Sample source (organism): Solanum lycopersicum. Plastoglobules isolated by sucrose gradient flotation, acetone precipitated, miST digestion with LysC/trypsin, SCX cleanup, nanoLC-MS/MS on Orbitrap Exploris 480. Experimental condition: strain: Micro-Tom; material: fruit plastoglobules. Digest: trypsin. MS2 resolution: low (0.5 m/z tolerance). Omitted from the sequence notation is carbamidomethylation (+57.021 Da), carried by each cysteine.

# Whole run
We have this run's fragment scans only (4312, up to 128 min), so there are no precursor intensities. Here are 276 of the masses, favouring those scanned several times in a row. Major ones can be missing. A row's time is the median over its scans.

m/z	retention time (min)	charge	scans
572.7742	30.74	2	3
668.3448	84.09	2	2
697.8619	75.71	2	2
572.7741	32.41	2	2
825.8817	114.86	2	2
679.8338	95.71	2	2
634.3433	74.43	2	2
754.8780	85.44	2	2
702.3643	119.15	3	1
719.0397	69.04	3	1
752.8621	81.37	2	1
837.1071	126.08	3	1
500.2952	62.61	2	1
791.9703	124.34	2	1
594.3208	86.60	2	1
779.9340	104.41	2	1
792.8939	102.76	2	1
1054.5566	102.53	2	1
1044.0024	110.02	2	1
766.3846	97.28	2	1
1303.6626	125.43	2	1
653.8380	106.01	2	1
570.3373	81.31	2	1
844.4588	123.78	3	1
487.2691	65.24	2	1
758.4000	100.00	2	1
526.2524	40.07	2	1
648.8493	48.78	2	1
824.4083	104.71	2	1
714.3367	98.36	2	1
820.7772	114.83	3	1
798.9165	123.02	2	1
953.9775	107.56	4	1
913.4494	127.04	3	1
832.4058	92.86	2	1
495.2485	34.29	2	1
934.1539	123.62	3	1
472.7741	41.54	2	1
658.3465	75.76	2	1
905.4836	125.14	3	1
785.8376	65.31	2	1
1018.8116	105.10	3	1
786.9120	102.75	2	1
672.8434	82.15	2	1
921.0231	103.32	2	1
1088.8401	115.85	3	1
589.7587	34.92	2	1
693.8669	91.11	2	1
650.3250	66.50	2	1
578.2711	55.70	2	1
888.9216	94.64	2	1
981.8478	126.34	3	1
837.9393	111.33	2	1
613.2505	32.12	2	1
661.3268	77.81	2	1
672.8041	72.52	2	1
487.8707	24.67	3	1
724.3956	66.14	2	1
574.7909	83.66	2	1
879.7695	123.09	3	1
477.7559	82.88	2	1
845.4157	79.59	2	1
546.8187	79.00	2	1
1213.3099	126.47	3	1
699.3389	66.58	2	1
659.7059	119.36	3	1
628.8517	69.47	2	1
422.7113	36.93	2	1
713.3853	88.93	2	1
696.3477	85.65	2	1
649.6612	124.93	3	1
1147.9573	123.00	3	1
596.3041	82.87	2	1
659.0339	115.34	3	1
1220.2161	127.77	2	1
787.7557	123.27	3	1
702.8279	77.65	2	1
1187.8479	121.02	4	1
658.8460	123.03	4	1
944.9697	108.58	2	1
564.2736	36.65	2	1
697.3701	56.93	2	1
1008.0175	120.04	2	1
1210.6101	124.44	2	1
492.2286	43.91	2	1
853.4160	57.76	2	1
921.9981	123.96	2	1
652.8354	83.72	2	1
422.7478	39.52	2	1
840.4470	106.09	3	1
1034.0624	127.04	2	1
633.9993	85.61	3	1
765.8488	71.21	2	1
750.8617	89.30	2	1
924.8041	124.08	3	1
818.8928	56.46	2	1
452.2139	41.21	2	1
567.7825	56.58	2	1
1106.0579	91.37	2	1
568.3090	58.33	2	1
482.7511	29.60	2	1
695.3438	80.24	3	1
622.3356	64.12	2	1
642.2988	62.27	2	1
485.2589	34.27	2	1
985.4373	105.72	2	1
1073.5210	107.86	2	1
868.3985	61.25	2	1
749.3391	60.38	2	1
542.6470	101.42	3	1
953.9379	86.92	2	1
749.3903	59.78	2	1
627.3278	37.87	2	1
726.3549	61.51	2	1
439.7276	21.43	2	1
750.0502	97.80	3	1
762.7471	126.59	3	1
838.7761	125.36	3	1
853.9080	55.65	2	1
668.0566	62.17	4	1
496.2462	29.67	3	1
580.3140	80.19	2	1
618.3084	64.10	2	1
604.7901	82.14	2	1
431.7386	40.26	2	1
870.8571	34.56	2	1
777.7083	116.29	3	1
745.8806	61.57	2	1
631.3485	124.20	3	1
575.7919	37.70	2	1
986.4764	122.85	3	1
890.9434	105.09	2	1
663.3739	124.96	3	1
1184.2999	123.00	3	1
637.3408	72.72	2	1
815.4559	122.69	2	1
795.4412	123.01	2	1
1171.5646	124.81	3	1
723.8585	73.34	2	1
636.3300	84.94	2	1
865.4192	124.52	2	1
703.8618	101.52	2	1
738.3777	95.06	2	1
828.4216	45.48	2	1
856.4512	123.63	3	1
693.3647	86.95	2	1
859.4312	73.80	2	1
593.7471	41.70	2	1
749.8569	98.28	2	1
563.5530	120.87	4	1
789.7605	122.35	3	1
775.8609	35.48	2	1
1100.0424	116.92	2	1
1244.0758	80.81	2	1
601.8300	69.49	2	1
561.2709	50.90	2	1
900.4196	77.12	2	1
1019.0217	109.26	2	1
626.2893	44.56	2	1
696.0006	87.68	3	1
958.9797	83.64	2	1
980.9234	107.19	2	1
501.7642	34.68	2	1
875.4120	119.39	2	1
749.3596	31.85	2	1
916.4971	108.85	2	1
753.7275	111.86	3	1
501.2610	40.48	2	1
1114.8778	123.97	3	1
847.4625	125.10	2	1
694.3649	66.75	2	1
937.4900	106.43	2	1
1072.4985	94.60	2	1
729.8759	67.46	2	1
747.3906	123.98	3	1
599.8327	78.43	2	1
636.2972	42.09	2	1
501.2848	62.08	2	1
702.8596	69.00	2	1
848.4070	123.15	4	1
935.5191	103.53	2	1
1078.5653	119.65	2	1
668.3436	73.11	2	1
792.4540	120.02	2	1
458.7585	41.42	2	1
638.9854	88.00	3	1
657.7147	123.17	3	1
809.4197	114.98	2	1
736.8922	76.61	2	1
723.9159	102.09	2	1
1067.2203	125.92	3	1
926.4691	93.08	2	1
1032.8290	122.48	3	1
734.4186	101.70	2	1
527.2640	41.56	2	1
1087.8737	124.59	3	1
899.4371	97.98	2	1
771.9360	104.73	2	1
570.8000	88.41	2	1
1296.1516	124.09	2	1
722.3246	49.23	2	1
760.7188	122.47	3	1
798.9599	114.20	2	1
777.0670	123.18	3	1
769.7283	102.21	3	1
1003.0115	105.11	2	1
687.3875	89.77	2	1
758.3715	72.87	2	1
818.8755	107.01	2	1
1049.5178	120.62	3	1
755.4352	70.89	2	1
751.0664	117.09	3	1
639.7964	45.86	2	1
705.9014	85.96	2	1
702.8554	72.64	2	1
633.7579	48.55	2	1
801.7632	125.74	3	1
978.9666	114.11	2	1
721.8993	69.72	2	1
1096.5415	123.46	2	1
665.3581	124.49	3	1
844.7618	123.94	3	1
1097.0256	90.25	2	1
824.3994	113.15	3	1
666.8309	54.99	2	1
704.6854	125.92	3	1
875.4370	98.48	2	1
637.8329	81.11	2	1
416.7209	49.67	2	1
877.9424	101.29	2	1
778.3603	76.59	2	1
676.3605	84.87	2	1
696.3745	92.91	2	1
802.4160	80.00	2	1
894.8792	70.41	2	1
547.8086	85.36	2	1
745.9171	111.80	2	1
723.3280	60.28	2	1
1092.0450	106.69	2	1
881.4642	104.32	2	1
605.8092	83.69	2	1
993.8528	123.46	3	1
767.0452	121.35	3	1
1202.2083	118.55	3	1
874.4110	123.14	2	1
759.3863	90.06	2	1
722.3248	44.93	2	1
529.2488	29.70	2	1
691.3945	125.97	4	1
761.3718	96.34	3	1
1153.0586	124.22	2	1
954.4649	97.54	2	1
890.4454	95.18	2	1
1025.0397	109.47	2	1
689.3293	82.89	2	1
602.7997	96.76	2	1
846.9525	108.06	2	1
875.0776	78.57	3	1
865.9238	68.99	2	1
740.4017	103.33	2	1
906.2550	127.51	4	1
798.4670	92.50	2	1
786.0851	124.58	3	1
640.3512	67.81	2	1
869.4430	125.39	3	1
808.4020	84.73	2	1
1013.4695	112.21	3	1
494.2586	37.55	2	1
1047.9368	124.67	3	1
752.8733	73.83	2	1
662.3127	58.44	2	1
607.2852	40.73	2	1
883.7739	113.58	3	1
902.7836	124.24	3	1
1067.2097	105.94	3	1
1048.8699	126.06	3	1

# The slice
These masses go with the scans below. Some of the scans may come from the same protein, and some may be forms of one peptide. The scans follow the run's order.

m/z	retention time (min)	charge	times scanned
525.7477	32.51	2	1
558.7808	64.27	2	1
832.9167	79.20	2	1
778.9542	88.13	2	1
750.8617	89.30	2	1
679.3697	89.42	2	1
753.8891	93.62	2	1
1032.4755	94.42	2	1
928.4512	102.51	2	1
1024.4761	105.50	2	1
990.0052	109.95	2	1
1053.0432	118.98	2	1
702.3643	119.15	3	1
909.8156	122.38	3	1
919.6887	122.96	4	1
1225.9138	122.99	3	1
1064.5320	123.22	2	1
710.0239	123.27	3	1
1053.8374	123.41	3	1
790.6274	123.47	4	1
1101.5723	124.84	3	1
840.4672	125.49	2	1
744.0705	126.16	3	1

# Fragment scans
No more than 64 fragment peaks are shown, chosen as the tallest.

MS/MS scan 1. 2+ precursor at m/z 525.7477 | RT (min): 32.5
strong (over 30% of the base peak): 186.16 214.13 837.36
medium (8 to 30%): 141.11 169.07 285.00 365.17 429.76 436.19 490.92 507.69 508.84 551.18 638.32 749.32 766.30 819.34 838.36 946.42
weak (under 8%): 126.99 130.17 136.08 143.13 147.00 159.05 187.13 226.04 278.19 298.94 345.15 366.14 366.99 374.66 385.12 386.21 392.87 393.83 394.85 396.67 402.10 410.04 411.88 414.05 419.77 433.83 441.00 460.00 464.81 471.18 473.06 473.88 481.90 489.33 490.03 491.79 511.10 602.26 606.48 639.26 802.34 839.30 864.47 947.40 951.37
Explained peaks: 147.00 y1, 278.19 y2, 365.17 y3, 436.19 y4, 551.18 y5, 638.32 y6, 766.30 y7, 837.36 y8, 214.13 b2, 285.00 b3, 749.32 y7-NH3, 819.34 y8-H2O, 186.16 a2, 385.12 a4, 366.14 y3 isotope, 639.26 y6 isotope, 838.36 y8 isotope
Leading candidate: NVAQSDASMK, 99%
Protein: D-3-phosphoglycerate dehydrogenase (LOC101266918, A0A3Q7FY03)

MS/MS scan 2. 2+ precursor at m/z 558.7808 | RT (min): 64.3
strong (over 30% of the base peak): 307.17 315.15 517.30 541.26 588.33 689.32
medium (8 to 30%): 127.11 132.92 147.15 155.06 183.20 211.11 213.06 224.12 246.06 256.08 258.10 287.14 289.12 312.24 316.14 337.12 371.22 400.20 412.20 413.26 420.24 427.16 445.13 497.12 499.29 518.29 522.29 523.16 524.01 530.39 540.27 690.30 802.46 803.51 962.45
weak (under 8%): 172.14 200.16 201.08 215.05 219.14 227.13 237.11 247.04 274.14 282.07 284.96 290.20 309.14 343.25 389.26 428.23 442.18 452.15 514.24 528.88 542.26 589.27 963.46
Explained peaks: 147.15 y1, 307.17 y2, 420.24 y3, 517.30 y4, 588.33 y5, 689.32 y6, 802.46 y7, 962.45 y8, 530.39 y9++, 155.06 b2, 315.15 b3, 428.23 b4, 289.12 y2-H2O, 499.29 y4-H2O, 127.11 a2, 287.14 a3, 400.20 a4, 518.29 y4 isotope, 589.27 y5 isotope, 690.30 y6 isotope, 803.51 y7 isotope, 963.46 y8 isotope
Leading candidate: GPCLTAPICK, 99%
Protein: PLAT domain-containing protein (LOC101262805, A0A3Q7G505)

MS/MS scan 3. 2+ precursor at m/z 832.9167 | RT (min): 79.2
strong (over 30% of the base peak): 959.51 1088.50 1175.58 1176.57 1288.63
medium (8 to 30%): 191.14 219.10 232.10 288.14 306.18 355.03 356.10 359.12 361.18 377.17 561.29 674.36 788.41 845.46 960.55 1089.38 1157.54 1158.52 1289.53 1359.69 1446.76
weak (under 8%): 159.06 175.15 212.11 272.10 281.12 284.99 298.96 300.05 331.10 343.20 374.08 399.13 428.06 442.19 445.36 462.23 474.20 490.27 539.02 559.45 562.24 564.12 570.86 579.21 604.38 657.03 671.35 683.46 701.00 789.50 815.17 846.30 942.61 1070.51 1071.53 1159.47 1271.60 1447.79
Explained peaks: 175.15 y1, 232.10 y2, 361.18 y3, 474.20 y4, 561.29 y5, 674.36 y6, 788.41 y7, 845.46 y8, 959.51 y9, 1088.50 y10, 1175.58 y11, 1288.63 y12, 1359.69 y13, 1446.76 y14, 219.10 b2, 306.18 b3, 377.17 b4, 490.27 b5, 343.20 y3-H2O, 1070.51 y10-H2O, 1071.53 y10-NH3, 1157.54 y11-H2O, 1158.52 y11-NH3, 1271.60 y12-NH3, 671.35 y13-H2O++, 288.14 b3-H2O, 359.12 b4-H2O, 191.14 a2, 462.23 a5, 562.24 y5 isotope, 789.50 y7 isotope, 846.30 y8 isotope, 960.55 y9 isotope, 1089.38 y10 isotope, 1159.47 y11-NH3 isotope, 1176.57 y11 isotope, 1289.53 y12 isotope, 1447.79 y14 isotope
Leading candidate: FASALSENGNISIEGR, 99%
Protein: D-3-phosphoglycerate dehydrogenase (LOC101266918, A0A3Q7FY03)

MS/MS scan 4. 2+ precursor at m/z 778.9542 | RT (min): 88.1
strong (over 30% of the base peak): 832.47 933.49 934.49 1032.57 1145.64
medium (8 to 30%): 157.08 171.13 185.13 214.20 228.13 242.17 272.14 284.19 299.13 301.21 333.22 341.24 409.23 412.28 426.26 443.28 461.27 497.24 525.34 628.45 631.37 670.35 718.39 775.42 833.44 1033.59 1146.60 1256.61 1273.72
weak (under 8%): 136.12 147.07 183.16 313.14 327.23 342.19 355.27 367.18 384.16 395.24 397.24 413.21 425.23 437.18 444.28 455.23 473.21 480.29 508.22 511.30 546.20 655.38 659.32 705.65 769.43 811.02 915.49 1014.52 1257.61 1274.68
Explained peaks: 147.07 y1, 333.22 y3, 461.27 y4, 631.37 y6, 718.39 y7, 775.42 y8, 832.47 y9, 933.49 y10, 1032.57 y11, 1145.64 y12, 1273.72 y13, 185.13 b2, 284.19 b3, 412.28 b4, 525.34 b5, 228.13 y2-H2O, 443.28 y4-H2O, 915.49 y10-H2O, 1014.52 y11-H2O, 1256.61 y13-NH3, 628.45 y13-H2O++, 395.24 b4-NH3, 508.22 b5-NH3, 157.08 a2, 413.21 b4 isotope, 833.44 y9 isotope, 934.49 y10 isotope, 1033.59 y11 isotope, 1146.60 y12 isotope, 1257.61 y13-NH3 isotope, 1274.68 y13 isotope
Leading candidate: LAVQLVTGGSGIQSVK, 99%
Protein: D-3-phosphoglycerate dehydrogenase (LOC101266918, A0A3Q7FY03)

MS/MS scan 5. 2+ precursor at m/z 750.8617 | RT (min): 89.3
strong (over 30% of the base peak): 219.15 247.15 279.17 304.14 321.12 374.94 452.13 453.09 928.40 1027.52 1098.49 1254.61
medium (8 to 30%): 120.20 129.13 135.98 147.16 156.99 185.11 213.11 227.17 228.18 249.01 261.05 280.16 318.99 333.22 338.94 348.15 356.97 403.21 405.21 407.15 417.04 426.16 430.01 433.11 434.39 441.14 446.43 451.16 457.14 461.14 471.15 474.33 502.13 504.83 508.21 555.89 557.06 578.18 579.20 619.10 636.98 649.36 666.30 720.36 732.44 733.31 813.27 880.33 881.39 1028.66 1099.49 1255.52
Explained peaks: 147.16 y1, 261.05 y2, 348.15 y3, 508.21 y4, 579.20 y5, 666.30 y6, 813.27 y7, 407.15 y7++, 928.40 y8, 1027.52 y9, 1098.49 y10, 1254.61 y12, 247.15 b2, 304.14 b3, 403.21 b4, 474.33 b5, 129.13 y1-H2O, 219.15 a2, 1028.66 y9 isotope, 1099.49 y10 isotope, 1255.52 y12 isotope
Leading candidate: FVGVAVDFSACSNK, 99%
Protein: UspA domain-containing protein (LOC101261951, A0A3Q7EF29)

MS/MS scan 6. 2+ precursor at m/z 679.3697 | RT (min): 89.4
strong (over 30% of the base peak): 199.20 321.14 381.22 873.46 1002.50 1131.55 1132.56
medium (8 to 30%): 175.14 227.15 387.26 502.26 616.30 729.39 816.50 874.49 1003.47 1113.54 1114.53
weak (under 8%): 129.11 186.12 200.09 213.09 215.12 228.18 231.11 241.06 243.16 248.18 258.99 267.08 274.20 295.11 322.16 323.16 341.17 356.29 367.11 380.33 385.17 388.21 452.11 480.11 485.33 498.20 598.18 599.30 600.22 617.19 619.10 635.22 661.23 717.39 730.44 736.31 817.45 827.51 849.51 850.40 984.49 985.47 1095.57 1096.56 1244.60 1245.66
Explained peaks: 175.14 y1, 274.20 y2, 387.26 y3, 502.26 y4, 616.30 y5, 729.39 y6, 816.50 y7, 873.46 y8, 1002.50 y9, 1131.55 y10, 1244.60 y11, 227.15 b2, 356.29 b3, 599.30 y5-NH3, 984.49 y9-H2O, 1113.54 y10-H2O, 199.20 a2, 388.21 y3 isotope, 600.22 y5-NH3 isotope, 617.19 y5 isotope, 730.44 y6 isotope, 817.45 y7 isotope, 874.49 y8 isotope, 1003.47 y9 isotope, 1132.56 y10 isotope, 1245.66 y11 isotope
Leading candidate: LIEEGSLNDLVR, 99%
Protein: Xylose isomerase (A0A3Q7H3B4)

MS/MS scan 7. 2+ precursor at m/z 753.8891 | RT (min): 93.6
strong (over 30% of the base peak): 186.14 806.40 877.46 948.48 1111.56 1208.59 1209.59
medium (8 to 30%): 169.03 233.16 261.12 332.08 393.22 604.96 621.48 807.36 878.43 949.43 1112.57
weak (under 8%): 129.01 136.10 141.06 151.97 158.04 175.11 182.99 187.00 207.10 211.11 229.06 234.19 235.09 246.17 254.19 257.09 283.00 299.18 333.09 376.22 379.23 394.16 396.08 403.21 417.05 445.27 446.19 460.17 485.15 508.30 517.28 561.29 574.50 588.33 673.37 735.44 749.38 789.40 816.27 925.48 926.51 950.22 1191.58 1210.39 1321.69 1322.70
Explained peaks: 175.11 y1, 246.17 y2, 393.22 y3, 508.30 y4, 621.48 y5, 749.38 y6, 806.40 y7, 877.46 y8, 948.48 y9, 1111.56 y10, 1208.59 y11, 604.96 y11++, 1321.69 y12, 186.14 b2, 299.18 b3, 396.08 b4, 229.06 y2-NH3, 376.22 y3-NH3, 789.40 y7-NH3, 1191.58 y11-NH3, 169.03 b2-NH3, 379.23 b4-NH3, 673.37 a7, 136.10 Imm-Y, 394.16 y3 isotope, 807.36 y7 isotope, 878.43 y8 isotope, 949.43 y9 isotope, 1112.57 y10 isotope, 1209.59 y11 isotope, 1322.70 y12 isotope
Leading candidate: GQLPYAAGQLDFAR, 99%
Protein: Oleosin (LOC101245571, A0A3Q7HQQ4)

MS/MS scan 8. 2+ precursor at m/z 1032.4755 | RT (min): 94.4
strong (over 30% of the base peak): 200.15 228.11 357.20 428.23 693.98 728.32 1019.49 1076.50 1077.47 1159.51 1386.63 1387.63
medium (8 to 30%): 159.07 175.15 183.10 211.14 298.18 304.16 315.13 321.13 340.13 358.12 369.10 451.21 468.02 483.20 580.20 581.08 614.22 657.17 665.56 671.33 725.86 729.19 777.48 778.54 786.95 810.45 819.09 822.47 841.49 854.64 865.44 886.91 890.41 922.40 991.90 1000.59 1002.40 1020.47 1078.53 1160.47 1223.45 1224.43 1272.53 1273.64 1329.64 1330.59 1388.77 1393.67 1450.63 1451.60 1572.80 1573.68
Explained peaks: 175.15 y1, 304.16 y2, 451.21 y3, 865.44 y6, 922.40 y7, 1019.49 y8, 1076.50 y9, 1223.45 y10, 1393.67 y12, 819.09 y14++, 854.64 y15++, 228.11 b2, 357.20 b3, 428.23 b4, 671.33 b6, 841.49 b8, 1002.40 y8-NH3, 211.14 b2-NH3, 340.13 b3-NH3, 200.15 a2, 614.22 y4 or b5, 725.86 y13++ or b14++, 728.32 y5 or b7, 1450.63 y13 or b14, 159.07 Imm-W, 358.12 b3 isotope, 1020.47 y8 isotope, 1077.47 y9 isotope, 1224.43 y10 isotope
Leading candidate: NLEAWGGLM(ox)GPGHNYFER, 99%
Protein: PLAT domain-containing protein (LOC101262805, A0A3Q7G505)

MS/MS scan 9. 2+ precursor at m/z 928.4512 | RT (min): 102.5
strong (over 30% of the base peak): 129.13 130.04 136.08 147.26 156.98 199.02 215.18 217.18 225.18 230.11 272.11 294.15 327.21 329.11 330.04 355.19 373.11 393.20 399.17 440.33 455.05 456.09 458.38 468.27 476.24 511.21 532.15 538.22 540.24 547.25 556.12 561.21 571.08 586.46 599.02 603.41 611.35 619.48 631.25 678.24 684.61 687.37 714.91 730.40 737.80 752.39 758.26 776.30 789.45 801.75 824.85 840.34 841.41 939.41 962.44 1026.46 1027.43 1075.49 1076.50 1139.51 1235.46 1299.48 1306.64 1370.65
Explained peaks: 294.15 y2, 393.20 y3, 540.24 y4, 611.35 y5, 840.34 y7, 939.41 y8, 1026.46 y9, 1139.51 y10, 1299.48 y11, 1370.65 y12, 156.98 b2, 272.11 b3, 373.11 b4, 355.19 b4-H2O, 468.27 b5-H2O, 129.13 a2, 1027.43 y9 isotope
Leading candidate: GVDTIACISVNDAFVM(ox)K, 99%
Protein: Glutaredoxin-dependent peroxiredoxin (LOC104644379, A0A3Q7ILP6)

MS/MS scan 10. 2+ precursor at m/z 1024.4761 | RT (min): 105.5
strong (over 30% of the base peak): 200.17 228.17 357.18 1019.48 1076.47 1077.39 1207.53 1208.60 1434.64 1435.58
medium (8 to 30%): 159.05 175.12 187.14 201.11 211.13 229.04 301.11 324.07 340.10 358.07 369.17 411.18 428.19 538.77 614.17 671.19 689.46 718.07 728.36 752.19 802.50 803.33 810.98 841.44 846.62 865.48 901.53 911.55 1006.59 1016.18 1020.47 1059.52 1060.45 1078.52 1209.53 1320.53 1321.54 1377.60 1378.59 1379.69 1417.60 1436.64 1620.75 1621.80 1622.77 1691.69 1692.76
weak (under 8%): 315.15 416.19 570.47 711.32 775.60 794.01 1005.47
Relative to scan 8, the neutral mass is about 16.00 Da lighter. The peaks in common include that scan's b3, b4, b6, b8, y1, y6, y8 and y9. Moved by the same mass, divided by the ion's charge: scan 8's y10 to 1207.53, y12 to 1377.60, y14++ to 810.98, y15++ to 846.62.
Explained peaks: 175.12 y1, 865.48 y6, 1019.48 y8, 1076.47 y9, 538.77 y9++, 1207.53 y10, 1377.60 y12, 689.46 y12++, 1434.64 y13, 1620.75 y14, 810.98 y14++, 1691.69 y15, 846.62 y15++, 228.17 b2, 357.18 b3, 428.19 b4, 671.19 b6, 841.44 b8, 1059.52 y9-NH3, 211.13 b2-NH3, 340.10 b3-NH3, 411.18 b4-NH3, 200.17 a2, 614.17 y4 or b5, 718.07 y13++ or b14++, 728.36 y5 or b7, 1320.53 y11 or b13, 1417.60 b14-NH3 or y13-NH3, 159.05 Imm-W, 358.07 b3 isotope, 1020.47 y8 isotope, 1060.45 y9-NH3 isotope, 1077.39 y9 isotope, 1208.60 y10 isotope, 1378.59 y12 isotope, 1435.58 y13 isotope, 1621.80 y14 isotope
Leading candidate: NLEAWGGLMGPGHNYFER, 99%
Protein: PLAT domain-containing protein (LOC101262805, A0A3Q7G505)

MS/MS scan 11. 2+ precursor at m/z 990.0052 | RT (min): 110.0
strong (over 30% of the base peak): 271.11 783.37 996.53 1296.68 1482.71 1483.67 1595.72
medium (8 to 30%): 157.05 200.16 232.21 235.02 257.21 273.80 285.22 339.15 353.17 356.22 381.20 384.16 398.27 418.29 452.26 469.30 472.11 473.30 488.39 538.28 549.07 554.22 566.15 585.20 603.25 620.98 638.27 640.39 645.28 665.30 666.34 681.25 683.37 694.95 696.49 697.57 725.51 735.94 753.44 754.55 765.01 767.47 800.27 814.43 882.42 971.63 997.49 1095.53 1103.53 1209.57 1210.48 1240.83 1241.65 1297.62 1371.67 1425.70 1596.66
Explained peaks: 232.21 y2, 418.29 y4, 783.37 y7, 882.42 y8, 996.53 y9, 1095.53 y10, 1209.57 y11, 1296.68 y12, 1425.70 y13, 1482.71 y14, 1595.72 y15, 157.05 b2, 271.11 b3, 384.16 b4, 554.22 b6, 683.37 b7, 665.30 b7-H2O, 753.44 b8-NH3, 356.22 a4, 469.30 a5, 997.49 y9 isotope, 1210.48 y11 isotope, 1297.62 y12 isotope, 1483.67 y14 isotope, 1596.66 y15 isotope
Leading candidate: VGNILGESNVNVSFMSVGR, 99%
Protein: D-3-phosphoglycerate dehydrogenase (LOC101266918, A0A3Q7FY03)

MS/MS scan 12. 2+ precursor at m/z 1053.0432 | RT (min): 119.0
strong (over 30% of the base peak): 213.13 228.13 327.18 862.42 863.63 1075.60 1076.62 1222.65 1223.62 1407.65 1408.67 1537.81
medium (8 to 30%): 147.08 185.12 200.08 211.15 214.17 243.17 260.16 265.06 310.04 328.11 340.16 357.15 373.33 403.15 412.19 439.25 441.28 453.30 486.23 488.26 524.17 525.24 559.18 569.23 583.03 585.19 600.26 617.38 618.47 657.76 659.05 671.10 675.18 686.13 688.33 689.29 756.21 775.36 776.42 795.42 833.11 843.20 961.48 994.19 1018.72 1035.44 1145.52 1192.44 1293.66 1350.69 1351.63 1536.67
Explained peaks: 147.08 y1, 260.16 y2, 373.33 y3, 488.26 y4, 617.38 y5, 688.33 y6, 775.36 y7, 862.42 y8, 961.48 y9, 1075.60 y10, 1222.65 y11, 1293.66 y12, 1350.69 y13, 1407.65 y14, 1536.67 y15, 213.13 b2, 327.18 b3, 569.23 b5, 243.17 y2-NH3, 600.26 y5-NH3, 795.42 b8-NH3, 185.12 a2, 412.19 a4, 689.29 y6 isotope, 1076.62 y10 isotope, 1223.62 y11 isotope, 1351.63 y13 isotope, 1408.67 y14 isotope
Leading candidate: VLNLEEGGAFNVSSAEDILK, 99%
Protein: Glutaredoxin-dependent peroxiredoxin (LOC104644379, A0A3Q7ILP6)

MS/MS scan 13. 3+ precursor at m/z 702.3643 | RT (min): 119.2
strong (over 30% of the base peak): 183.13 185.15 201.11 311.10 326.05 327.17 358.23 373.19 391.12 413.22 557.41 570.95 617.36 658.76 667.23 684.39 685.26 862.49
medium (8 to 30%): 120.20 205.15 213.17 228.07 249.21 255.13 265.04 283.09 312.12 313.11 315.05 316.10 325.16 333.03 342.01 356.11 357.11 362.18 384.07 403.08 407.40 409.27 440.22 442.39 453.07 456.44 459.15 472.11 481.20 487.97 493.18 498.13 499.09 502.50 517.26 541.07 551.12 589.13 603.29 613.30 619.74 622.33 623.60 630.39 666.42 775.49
Same neutral mass as scan 12, at another charge and at about the same time. Recurring here: that scan's b2, b3, y3, y5, y7 and y8.
Explained peaks: 373.19 y3, 617.36 y5, 775.49 y7, 862.49 y8, 481.20 y9++, 213.17 b2, 327.17 b3, 440.22 b4, 622.33 b12++, 613.30 b12-H2O++, 185.15 a2
Leading candidate: VLNLEEGGAFNVSSAEDILK, 90%
Protein: Glutaredoxin-dependent peroxiredoxin (LOC104644379, A0A3Q7ILP6)

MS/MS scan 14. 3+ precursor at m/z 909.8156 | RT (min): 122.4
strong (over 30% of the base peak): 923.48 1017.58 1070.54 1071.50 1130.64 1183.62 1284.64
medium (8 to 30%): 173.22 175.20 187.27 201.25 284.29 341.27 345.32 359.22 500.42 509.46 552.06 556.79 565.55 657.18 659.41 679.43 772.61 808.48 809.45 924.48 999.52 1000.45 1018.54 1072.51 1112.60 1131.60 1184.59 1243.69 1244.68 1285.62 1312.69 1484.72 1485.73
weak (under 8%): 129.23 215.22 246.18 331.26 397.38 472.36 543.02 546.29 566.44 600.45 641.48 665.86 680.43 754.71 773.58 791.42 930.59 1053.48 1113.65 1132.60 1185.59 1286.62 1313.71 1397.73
Explained peaks: 175.20 y1, 345.32 y3, 173.22 y3++, 679.43 y6, 808.48 y7, 923.48 y8, 1070.54 y9, 1183.62 y10, 1284.64 y11, 1397.73 y12, 1484.72 y13, 246.18 b3, 359.22 b4, 472.36 b5, 600.45 b6, 930.59 b10, 1017.58 b11, 509.46 b11++, 1130.64 b12, 1243.69 b13, 665.86 b14++, 791.42 y7-NH3, 1053.48 y9-NH3, 341.27 b4-H2O, 999.52 b11-H2O, 1112.60 b12-H2O, 1312.69 b14-H2O, 657.18 b14-H2O++, 331.26 a4, 680.43 y6 isotope, 809.45 y7 isotope, 924.48 y8 isotope, 1000.45 b11-H2O isotope, 1018.54 b11 isotope, 1071.50 y9 isotope, 1131.60 b12 isotope, 1184.59 y10 isotope, 1244.68 b13 isotope, 1285.62 y11 isotope, 1485.73 y13 isotope
Leading candidate: TGSIIKGGTDSIISLTLFDENGYGIR, 99%
Protein: PLAT domain-containing protein (LOC101262805, A0A3Q7G505)

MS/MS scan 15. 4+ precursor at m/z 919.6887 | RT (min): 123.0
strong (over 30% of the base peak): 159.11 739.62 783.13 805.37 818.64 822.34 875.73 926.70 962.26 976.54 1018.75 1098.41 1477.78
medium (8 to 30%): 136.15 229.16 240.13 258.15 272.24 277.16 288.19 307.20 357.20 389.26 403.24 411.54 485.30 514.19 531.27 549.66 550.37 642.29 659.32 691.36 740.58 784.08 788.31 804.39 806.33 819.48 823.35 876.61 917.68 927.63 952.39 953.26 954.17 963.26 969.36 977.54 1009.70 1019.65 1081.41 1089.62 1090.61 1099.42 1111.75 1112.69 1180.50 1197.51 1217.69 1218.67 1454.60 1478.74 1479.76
Explained peaks: 307.20 y2, 691.36 y5, 804.39 y6, 976.54 y8, 1089.62 y9, 1217.69 y10, 1477.78 y12, 739.62 y12++, 783.13 y13++, 818.64 y14++, 926.70 y16++, 962.26 y17++, 1018.75 y18++, 1111.75 y19++, 531.27 b4, 659.32 b5, 822.34 b6, 969.36 b7, 1098.41 b8, 1197.51 b9, 1454.60 b11, 1009.70 y18-H2O++, 514.19 b4-NH3, 642.29 b5-NH3, 805.37 b6-NH3, 1081.41 b8-NH3, 1180.50 b9-NH3, 403.24 b3 or y3-NH3, 875.73 y15++ or y7, 952.39 b7-NH3 or y24+++, 136.15 Imm-Y, 159.11 Imm-W, 806.33 b6-NH3 isotope, 823.35 b6 isotope, 977.54 y8 isotope, 1090.61 y9 isotope, 1099.42 b8 isotope, 1218.67 y10 isotope, 1478.74 y12 isotope
Leading candidate: QCNQQYFEVEQWLATDASPYQLTAIRDLCK, 99%
Protein: PLAT domain-containing protein (LOC101262805, A0A3Q7G505)

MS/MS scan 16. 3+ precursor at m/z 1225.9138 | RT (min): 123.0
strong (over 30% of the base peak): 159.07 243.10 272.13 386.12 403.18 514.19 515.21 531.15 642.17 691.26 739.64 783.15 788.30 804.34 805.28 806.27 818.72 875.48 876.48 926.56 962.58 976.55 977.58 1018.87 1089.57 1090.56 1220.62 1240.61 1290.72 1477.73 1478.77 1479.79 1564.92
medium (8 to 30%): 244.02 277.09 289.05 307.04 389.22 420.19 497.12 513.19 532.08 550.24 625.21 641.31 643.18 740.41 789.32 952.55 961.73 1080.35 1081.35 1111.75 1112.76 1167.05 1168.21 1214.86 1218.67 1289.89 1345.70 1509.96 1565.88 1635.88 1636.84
Same neutral mass as scan 15, at another charge and at about the same time. The peaks in common include scan 15's y8, y9, y12, y12++, y13++, y16++, y18++ and y19++.
Explained peaks: 307.04 y2, 420.19 y3, 691.26 y5, 804.34 y6, 875.48 y7, 976.55 y8, 1089.57 y9, 1477.73 y12, 739.64 y12++, 1564.92 y13, 783.15 y13++, 1635.88 y14, 926.56 y16++, 961.73 y17++, 1018.87 y18++, 1111.75 y19++, 1240.61 y21++, 1289.89 y22++, 289.05 b2, 531.15 b4, 386.12 b3-NH3, 513.19 b4-H2O, 514.19 b4-NH3, 641.31 b5-H2O, 805.28 b6-NH3, 1080.35 b8-H2O, 1081.35 b8-NH3, 1167.05 y20-NH3++ or y20-H2O++, 159.07 Imm-W, 515.21 b4-NH3 isotope, 806.27 b6-NH3 isotope, 1090.56 y9 isotope, 1478.77 y12 isotope, 1565.88 y13 isotope, 1636.84 y14 isotope
Leading candidate: QCNQQYFEVEQWLATDASPYQLTAIRDLCK, 98%
Protein: PLAT domain-containing protein (LOC101262805, A0A3Q7G505)

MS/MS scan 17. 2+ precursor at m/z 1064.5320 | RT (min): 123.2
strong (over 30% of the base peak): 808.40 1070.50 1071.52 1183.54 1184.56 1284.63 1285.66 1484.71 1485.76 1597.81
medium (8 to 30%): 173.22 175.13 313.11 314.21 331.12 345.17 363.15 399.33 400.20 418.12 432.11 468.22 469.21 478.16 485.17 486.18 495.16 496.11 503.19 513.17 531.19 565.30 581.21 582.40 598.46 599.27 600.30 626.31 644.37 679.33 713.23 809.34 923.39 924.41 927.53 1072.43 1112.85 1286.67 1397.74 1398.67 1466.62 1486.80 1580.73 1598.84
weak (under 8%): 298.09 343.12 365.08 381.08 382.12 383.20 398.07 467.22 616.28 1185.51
Compared with scan 14, this peptide measures about 599.38 Da lighter. Shared peaks include scan 14's y6, y7, y8, y9, y10, y11, y12 and y13. Moved by the same mass: scan 14's b10 to 331.12 (b4 here), b11 to 418.12 (b5 here), b12 to 531.19 (b6 here), b13 to 644.37 (b7 here).
Explained peaks: 175.13 y1, 345.17 y3, 565.30 y5, 679.33 y6, 808.40 y7, 923.39 y8, 1070.50 y9, 1183.54 y10, 1284.63 y11, 1397.74 y12, 1484.71 y13, 1597.81 y14, 331.12 b4, 418.12 b5, 531.19 b6, 644.37 b7, 1466.62 y13-H2O, 1580.73 y14-NH3, 313.11 b4-H2O, 400.20 b5-H2O, 513.17 b6-H2O, 626.31 b7-H2O, 713.23 b8-H2O, 927.53 b10-H2O, 503.19 a6, 616.28 a7, 809.34 y7 isotope, 924.41 y8 isotope, 1071.52 y9 isotope, 1184.56 y10 isotope, 1285.66 y11 isotope, 1485.76 y13 isotope, 1598.84 y14 isotope
Leading candidate: GGTDSIISLTLFDENGYGIR, 99%
Protein: PLAT domain-containing protein (LOC101262805, A0A3Q7G505)

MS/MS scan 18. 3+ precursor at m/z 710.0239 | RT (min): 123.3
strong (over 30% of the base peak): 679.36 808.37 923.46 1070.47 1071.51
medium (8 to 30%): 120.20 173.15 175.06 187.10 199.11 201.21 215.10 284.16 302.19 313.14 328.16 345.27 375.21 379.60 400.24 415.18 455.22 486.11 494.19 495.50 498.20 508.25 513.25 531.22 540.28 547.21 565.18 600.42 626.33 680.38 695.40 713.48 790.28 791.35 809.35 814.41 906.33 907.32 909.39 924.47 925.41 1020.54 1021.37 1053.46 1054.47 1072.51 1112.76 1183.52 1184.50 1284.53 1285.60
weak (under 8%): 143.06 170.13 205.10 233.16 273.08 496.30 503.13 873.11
The same neutral mass as scan 17, in a different charge state and at about the same time. The peaks in common include that scan's y3, y5, y6, y7, y8, y9, y10 and y11.
Explained peaks: 175.06 y1, 345.27 y3, 173.15 y3++, 508.25 y4, 565.18 y5, 679.36 y6, 808.37 y7, 923.46 y8, 1070.47 y9, 1183.52 y10, 1284.53 y11, 531.22 b6, 328.16 y3-NH3, 791.35 y7-NH3, 906.33 y8-NH3, 1053.46 y9-NH3, 313.14 b4-H2O, 513.25 b6-H2O, 626.33 b7-H2O, 120.20 Imm-F, 680.38 y6 isotope, 809.35 y7 isotope, 907.32 y8-NH3 isotope, 924.47 y8 isotope, 1054.47 y9-NH3 isotope, 1071.51 y9 isotope, 1184.50 y10 isotope
Leading candidate: GGTDSIISLTLFDENGYGIR, 99%
Protein: PLAT domain-containing protein (LOC101262805, A0A3Q7G505)

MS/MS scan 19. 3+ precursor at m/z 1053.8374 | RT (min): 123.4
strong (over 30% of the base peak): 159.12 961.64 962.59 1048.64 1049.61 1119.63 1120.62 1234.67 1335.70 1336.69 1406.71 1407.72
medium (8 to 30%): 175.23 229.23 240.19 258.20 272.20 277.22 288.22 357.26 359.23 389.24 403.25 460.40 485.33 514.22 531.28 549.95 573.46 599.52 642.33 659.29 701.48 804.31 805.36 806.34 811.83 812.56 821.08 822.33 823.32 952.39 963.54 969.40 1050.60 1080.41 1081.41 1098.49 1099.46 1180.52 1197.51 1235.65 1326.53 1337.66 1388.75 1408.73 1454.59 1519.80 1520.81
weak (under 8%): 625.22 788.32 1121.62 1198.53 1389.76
Against scan 16, this peptide measures about 516.23 Da lighter. Recurring here: that scan's b4. Shifted by that mass: that scan's y5 to 175.23 (y1 here), y6 to 288.22 (y2 here), y7 to 359.23 (y3 here), y8 to 460.40 (y4 here), y9 to 573.46 (y5 here).
Explained peaks: 175.23 y1, 288.22 y2, 359.23 y3, 460.40 y4, 573.46 y5, 701.48 y6, 961.64 y8, 1048.64 y9, 1119.63 y10, 1234.67 y11, 1335.70 y12, 1406.71 y13, 1519.80 y14, 403.25 b3, 531.28 b4, 659.29 b5, 822.33 b6, 969.40 b7, 485.33 b7++, 1098.49 b8, 1197.51 b9, 1326.53 b10, 1454.59 b11, 1388.75 y13-H2O, 514.22 b4-NH3, 642.33 b5-NH3, 804.31 b6-H2O, 805.36 b6-NH3, 952.39 b7-NH3, 1080.41 b8-H2O, 1081.41 b8-NH3, 1180.52 b9-NH3, 159.12 Imm-W, 806.34 b6-NH3 isotope, 823.32 b6 isotope, 962.59 y8 isotope, 1049.61 y9 isotope, 1099.46 b8 isotope, 1120.62 y10 isotope, 1198.53 b9 isotope, 1235.65 y11 isotope, 1336.69 y12 isotope, 1407.72 y13 isotope, 1520.81 y14 isotope
Leading candidate: QCNQQYFEVEQWLATDASPYQLTAIR, 99%
Protein: PLAT domain-containing protein (LOC101262805, A0A3Q7G505)

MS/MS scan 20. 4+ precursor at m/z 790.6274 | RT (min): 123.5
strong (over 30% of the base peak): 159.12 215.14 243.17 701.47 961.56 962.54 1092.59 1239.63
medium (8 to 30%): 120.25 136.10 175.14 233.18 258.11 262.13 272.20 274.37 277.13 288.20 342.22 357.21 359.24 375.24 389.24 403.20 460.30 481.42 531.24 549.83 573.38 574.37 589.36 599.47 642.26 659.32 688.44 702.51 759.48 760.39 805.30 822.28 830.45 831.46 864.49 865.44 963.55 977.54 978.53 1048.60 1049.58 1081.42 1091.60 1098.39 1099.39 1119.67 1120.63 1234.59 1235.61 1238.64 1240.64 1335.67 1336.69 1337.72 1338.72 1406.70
Same neutral mass as scan 19, in a different charge state and at about the same time. The peaks in common include scan 19's y5, y6, y8, y9, y10, y11, y12 and y13.
Explained peaks: 175.14 y1, 288.20 y2, 359.24 y3, 460.30 y4, 573.38 y5, 701.47 y6, 864.49 y7, 961.56 y8, 481.42 y8++, 1048.60 y9, 1119.67 y10, 1234.59 y11, 1335.67 y12, 1406.70 y13, 403.20 b3, 531.24 b4, 659.32 b5, 822.28 b6, 1098.39 b8, 342.22 y3-NH3, 642.26 b5-NH3, 805.30 b6-NH3, 1081.42 b8-NH3, 375.24 a3, 136.10 Imm-Y, 159.12 Imm-W, 574.37 y5 isotope, 702.51 y6 isotope, 865.44 y7 isotope, 962.54 y8 isotope, 1049.58 y9 isotope, 1099.39 b8 isotope, 1120.63 y10 isotope, 1235.61 y11 isotope, 1336.69 y12 isotope
Leading candidate: QCNQQYFEVEQWLATDASPYQLTAIR, 99%
Protein: PLAT domain-containing protein (LOC101262805, A0A3Q7G505)

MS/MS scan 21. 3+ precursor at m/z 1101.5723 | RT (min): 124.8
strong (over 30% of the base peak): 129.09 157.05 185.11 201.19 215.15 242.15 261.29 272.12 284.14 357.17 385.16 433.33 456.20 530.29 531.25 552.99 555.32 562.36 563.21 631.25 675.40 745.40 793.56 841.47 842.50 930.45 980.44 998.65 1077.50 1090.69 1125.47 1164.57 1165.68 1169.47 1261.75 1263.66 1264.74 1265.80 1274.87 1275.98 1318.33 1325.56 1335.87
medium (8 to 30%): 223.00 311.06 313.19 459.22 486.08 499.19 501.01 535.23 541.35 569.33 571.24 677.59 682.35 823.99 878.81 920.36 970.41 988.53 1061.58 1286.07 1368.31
Explained peaks: 261.29 y2, 433.33 y4, 530.29 y5, 631.25 y6, 841.47 y8, 988.53 y9, 1125.47 y10, 1325.56 y12, 980.44 y18++, 1274.87 y23++, 1318.33 y24++, 185.11 b2, 242.15 b3, 456.20 b5, 569.33 b6, 129.09 y1-H2O, 970.41 y9-H2O, 157.05 a2, 313.19 a4, 541.35 a6, 842.50 y8 isotope
Leading candidate: AIGVDLVSFEQAISTADFISLHM(ox)PLTPATNK, 99%
Protein: D-3-phosphoglycerate dehydrogenase (LOC101266918, A0A3Q7FY03)

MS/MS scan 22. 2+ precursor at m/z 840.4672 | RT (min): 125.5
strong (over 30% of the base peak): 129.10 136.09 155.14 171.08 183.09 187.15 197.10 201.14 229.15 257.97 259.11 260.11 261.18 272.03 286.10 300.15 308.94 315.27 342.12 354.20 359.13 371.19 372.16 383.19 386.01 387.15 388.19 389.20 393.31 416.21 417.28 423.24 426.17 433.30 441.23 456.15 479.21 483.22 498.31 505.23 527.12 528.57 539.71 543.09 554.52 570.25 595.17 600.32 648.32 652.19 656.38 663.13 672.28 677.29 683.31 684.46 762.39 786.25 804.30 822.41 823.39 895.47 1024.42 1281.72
Explained peaks: 260.11 y2, 895.47 y7, 1024.42 y8, 1281.72 y11, 171.08 b2, 300.15 b3, 656.38 b7
Leading candidate: IGEVSAVEEFVFLKL, 90%
Protein: D-3-phosphoglycerate dehydrogenase (LOC101266918, A0A3Q7FY03)

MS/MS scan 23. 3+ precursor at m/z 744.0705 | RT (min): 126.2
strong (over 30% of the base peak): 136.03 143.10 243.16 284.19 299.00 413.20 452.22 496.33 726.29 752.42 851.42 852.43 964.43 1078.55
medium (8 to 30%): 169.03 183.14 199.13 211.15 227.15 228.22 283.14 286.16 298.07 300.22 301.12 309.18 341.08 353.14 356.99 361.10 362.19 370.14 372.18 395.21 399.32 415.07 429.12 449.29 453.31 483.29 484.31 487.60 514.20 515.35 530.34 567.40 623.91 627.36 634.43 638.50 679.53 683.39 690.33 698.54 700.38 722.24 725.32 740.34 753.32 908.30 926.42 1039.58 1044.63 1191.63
Explained peaks: 452.22 y4, 567.40 y5, 752.42 y7, 851.42 y8, 964.43 y9, 1078.55 y10, 1191.63 y11, 284.19 b3, 413.20 b4, 926.42 b9, 1039.58 b10, 690.33 b13++, 395.21 b4-H2O, 143.10 a2, 753.32 y7 isotope, 852.43 y8 isotope
Leading candidate: GIIEPISDTIINLVNADFSAK, 99%
Protein: D-3-phosphoglycerate dehydrogenase (LOC101266918, A0A3Q7FY03)

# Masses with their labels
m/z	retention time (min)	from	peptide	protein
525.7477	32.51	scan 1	NVAQSDASMK	D-3-phosphoglycerate dehydrogenase (A0A3Q7FY03)
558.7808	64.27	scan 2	GPCLTAPICK	PLAT domain-containing protein (A0A3Q7G505)
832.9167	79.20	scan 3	FASALSENGNISIEGR	D-3-phosphoglycerate dehydrogenase (A0A3Q7FY03)
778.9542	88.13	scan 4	LAVQLVTGGSGIQSVK	D-3-phosphoglycerate dehydrogenase (A0A3Q7FY03)
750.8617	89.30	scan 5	FVGVAVDFSACSNK	UspA domain-containing protein (A0A3Q7EF29)
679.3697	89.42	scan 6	LIEEGSLNDLVR	Xylose isomerase (A0A3Q7H3B4)
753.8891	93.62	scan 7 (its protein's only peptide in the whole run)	GQLPYAAGQLDFAR	Oleosin (A0A3Q7HQQ4) (rests on one peptide)
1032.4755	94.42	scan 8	NLEAWGGLM(ox)GPGHNYFER	PLAT domain-containing protein (A0A3Q7G505)
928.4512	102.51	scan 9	GVDTIACISVNDAFVM(ox)K	Glutaredoxin-dependent peroxiredoxin (A0A3Q7ILP6)
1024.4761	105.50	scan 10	NLEAWGGLMGPGHNYFER	PLAT domain-containing protein (A0A3Q7G505)
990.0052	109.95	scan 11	VGNILGESNVNVSFMSVGR	D-3-phosphoglycerate dehydrogenase (A0A3Q7FY03)
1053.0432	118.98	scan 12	VLNLEEGGAFNVSSAEDILK	Glutaredoxin-dependent peroxiredoxin (A0A3Q7ILP6)
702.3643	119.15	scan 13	VLNLEEGGAFNVSSAEDILK	Glutaredoxin-dependent peroxiredoxin (A0A3Q7ILP6)
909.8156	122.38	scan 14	TGSIIKGGTDSIISLTLFDENGYGIR	PLAT domain-containing protein (A0A3Q7G505)
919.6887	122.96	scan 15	QCNQQYFEVEQWLATDASPYQLTAIRDLCK	PLAT domain-containing protein (A0A3Q7G505)
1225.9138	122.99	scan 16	QCNQQYFEVEQWLATDASPYQLTAIRDLCK	PLAT domain-containing protein (A0A3Q7G505)
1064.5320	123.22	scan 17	GGTDSIISLTLFDENGYGIR	PLAT domain-containing protein (A0A3Q7G505)
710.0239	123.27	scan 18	GGTDSIISLTLFDENGYGIR	PLAT domain-containing protein (A0A3Q7G505)
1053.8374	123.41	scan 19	QCNQQYFEVEQWLATDASPYQLTAIR	PLAT domain-containing protein (A0A3Q7G505)
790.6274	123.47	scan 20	QCNQQYFEVEQWLATDASPYQLTAIR	PLAT domain-containing protein (A0A3Q7G505)
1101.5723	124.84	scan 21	AIGVDLVSFEQAISTADFISLHM(ox)PLTPATNK	D-3-phosphoglycerate dehydrogenase (A0A3Q7FY03)
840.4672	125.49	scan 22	IGEVSAVEEFVFLKL	D-3-phosphoglycerate dehydrogenase (A0A3Q7FY03)
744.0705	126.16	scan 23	GIIEPISDTIINLVNADFSAK	D-3-phosphoglycerate dehydrogenase (A0A3Q7FY03)

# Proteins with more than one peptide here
- Scans 1, 3, 4, 11, 21, 22 and 23: 7 peptides of D-3-phosphoglycerate dehydrogenase (LOC101266918, A0A3Q7FY03). These scans cover residues 199-208, 264-294, 422-437, 461-481, 516-531, 570-588 and 613-627 of its 627 residues.
- Scans 2, 8, 10, 14, 15, 16, 17, 18, 19 and 20: 6 peptides of PLAT domain-containing protein (LOC101262805, A0A3Q7G505). These scans cover residues 43-68, 71-88, 98-107 and 136-165 of its 188 residues.
- Scans 9, 12 and 13: 2 peptides of Glutaredoxin-dependent peroxiredoxin (LOC104644379, A0A3Q7ILP6). These scans cover residues 134-150 and 207-226 of its 228 residues.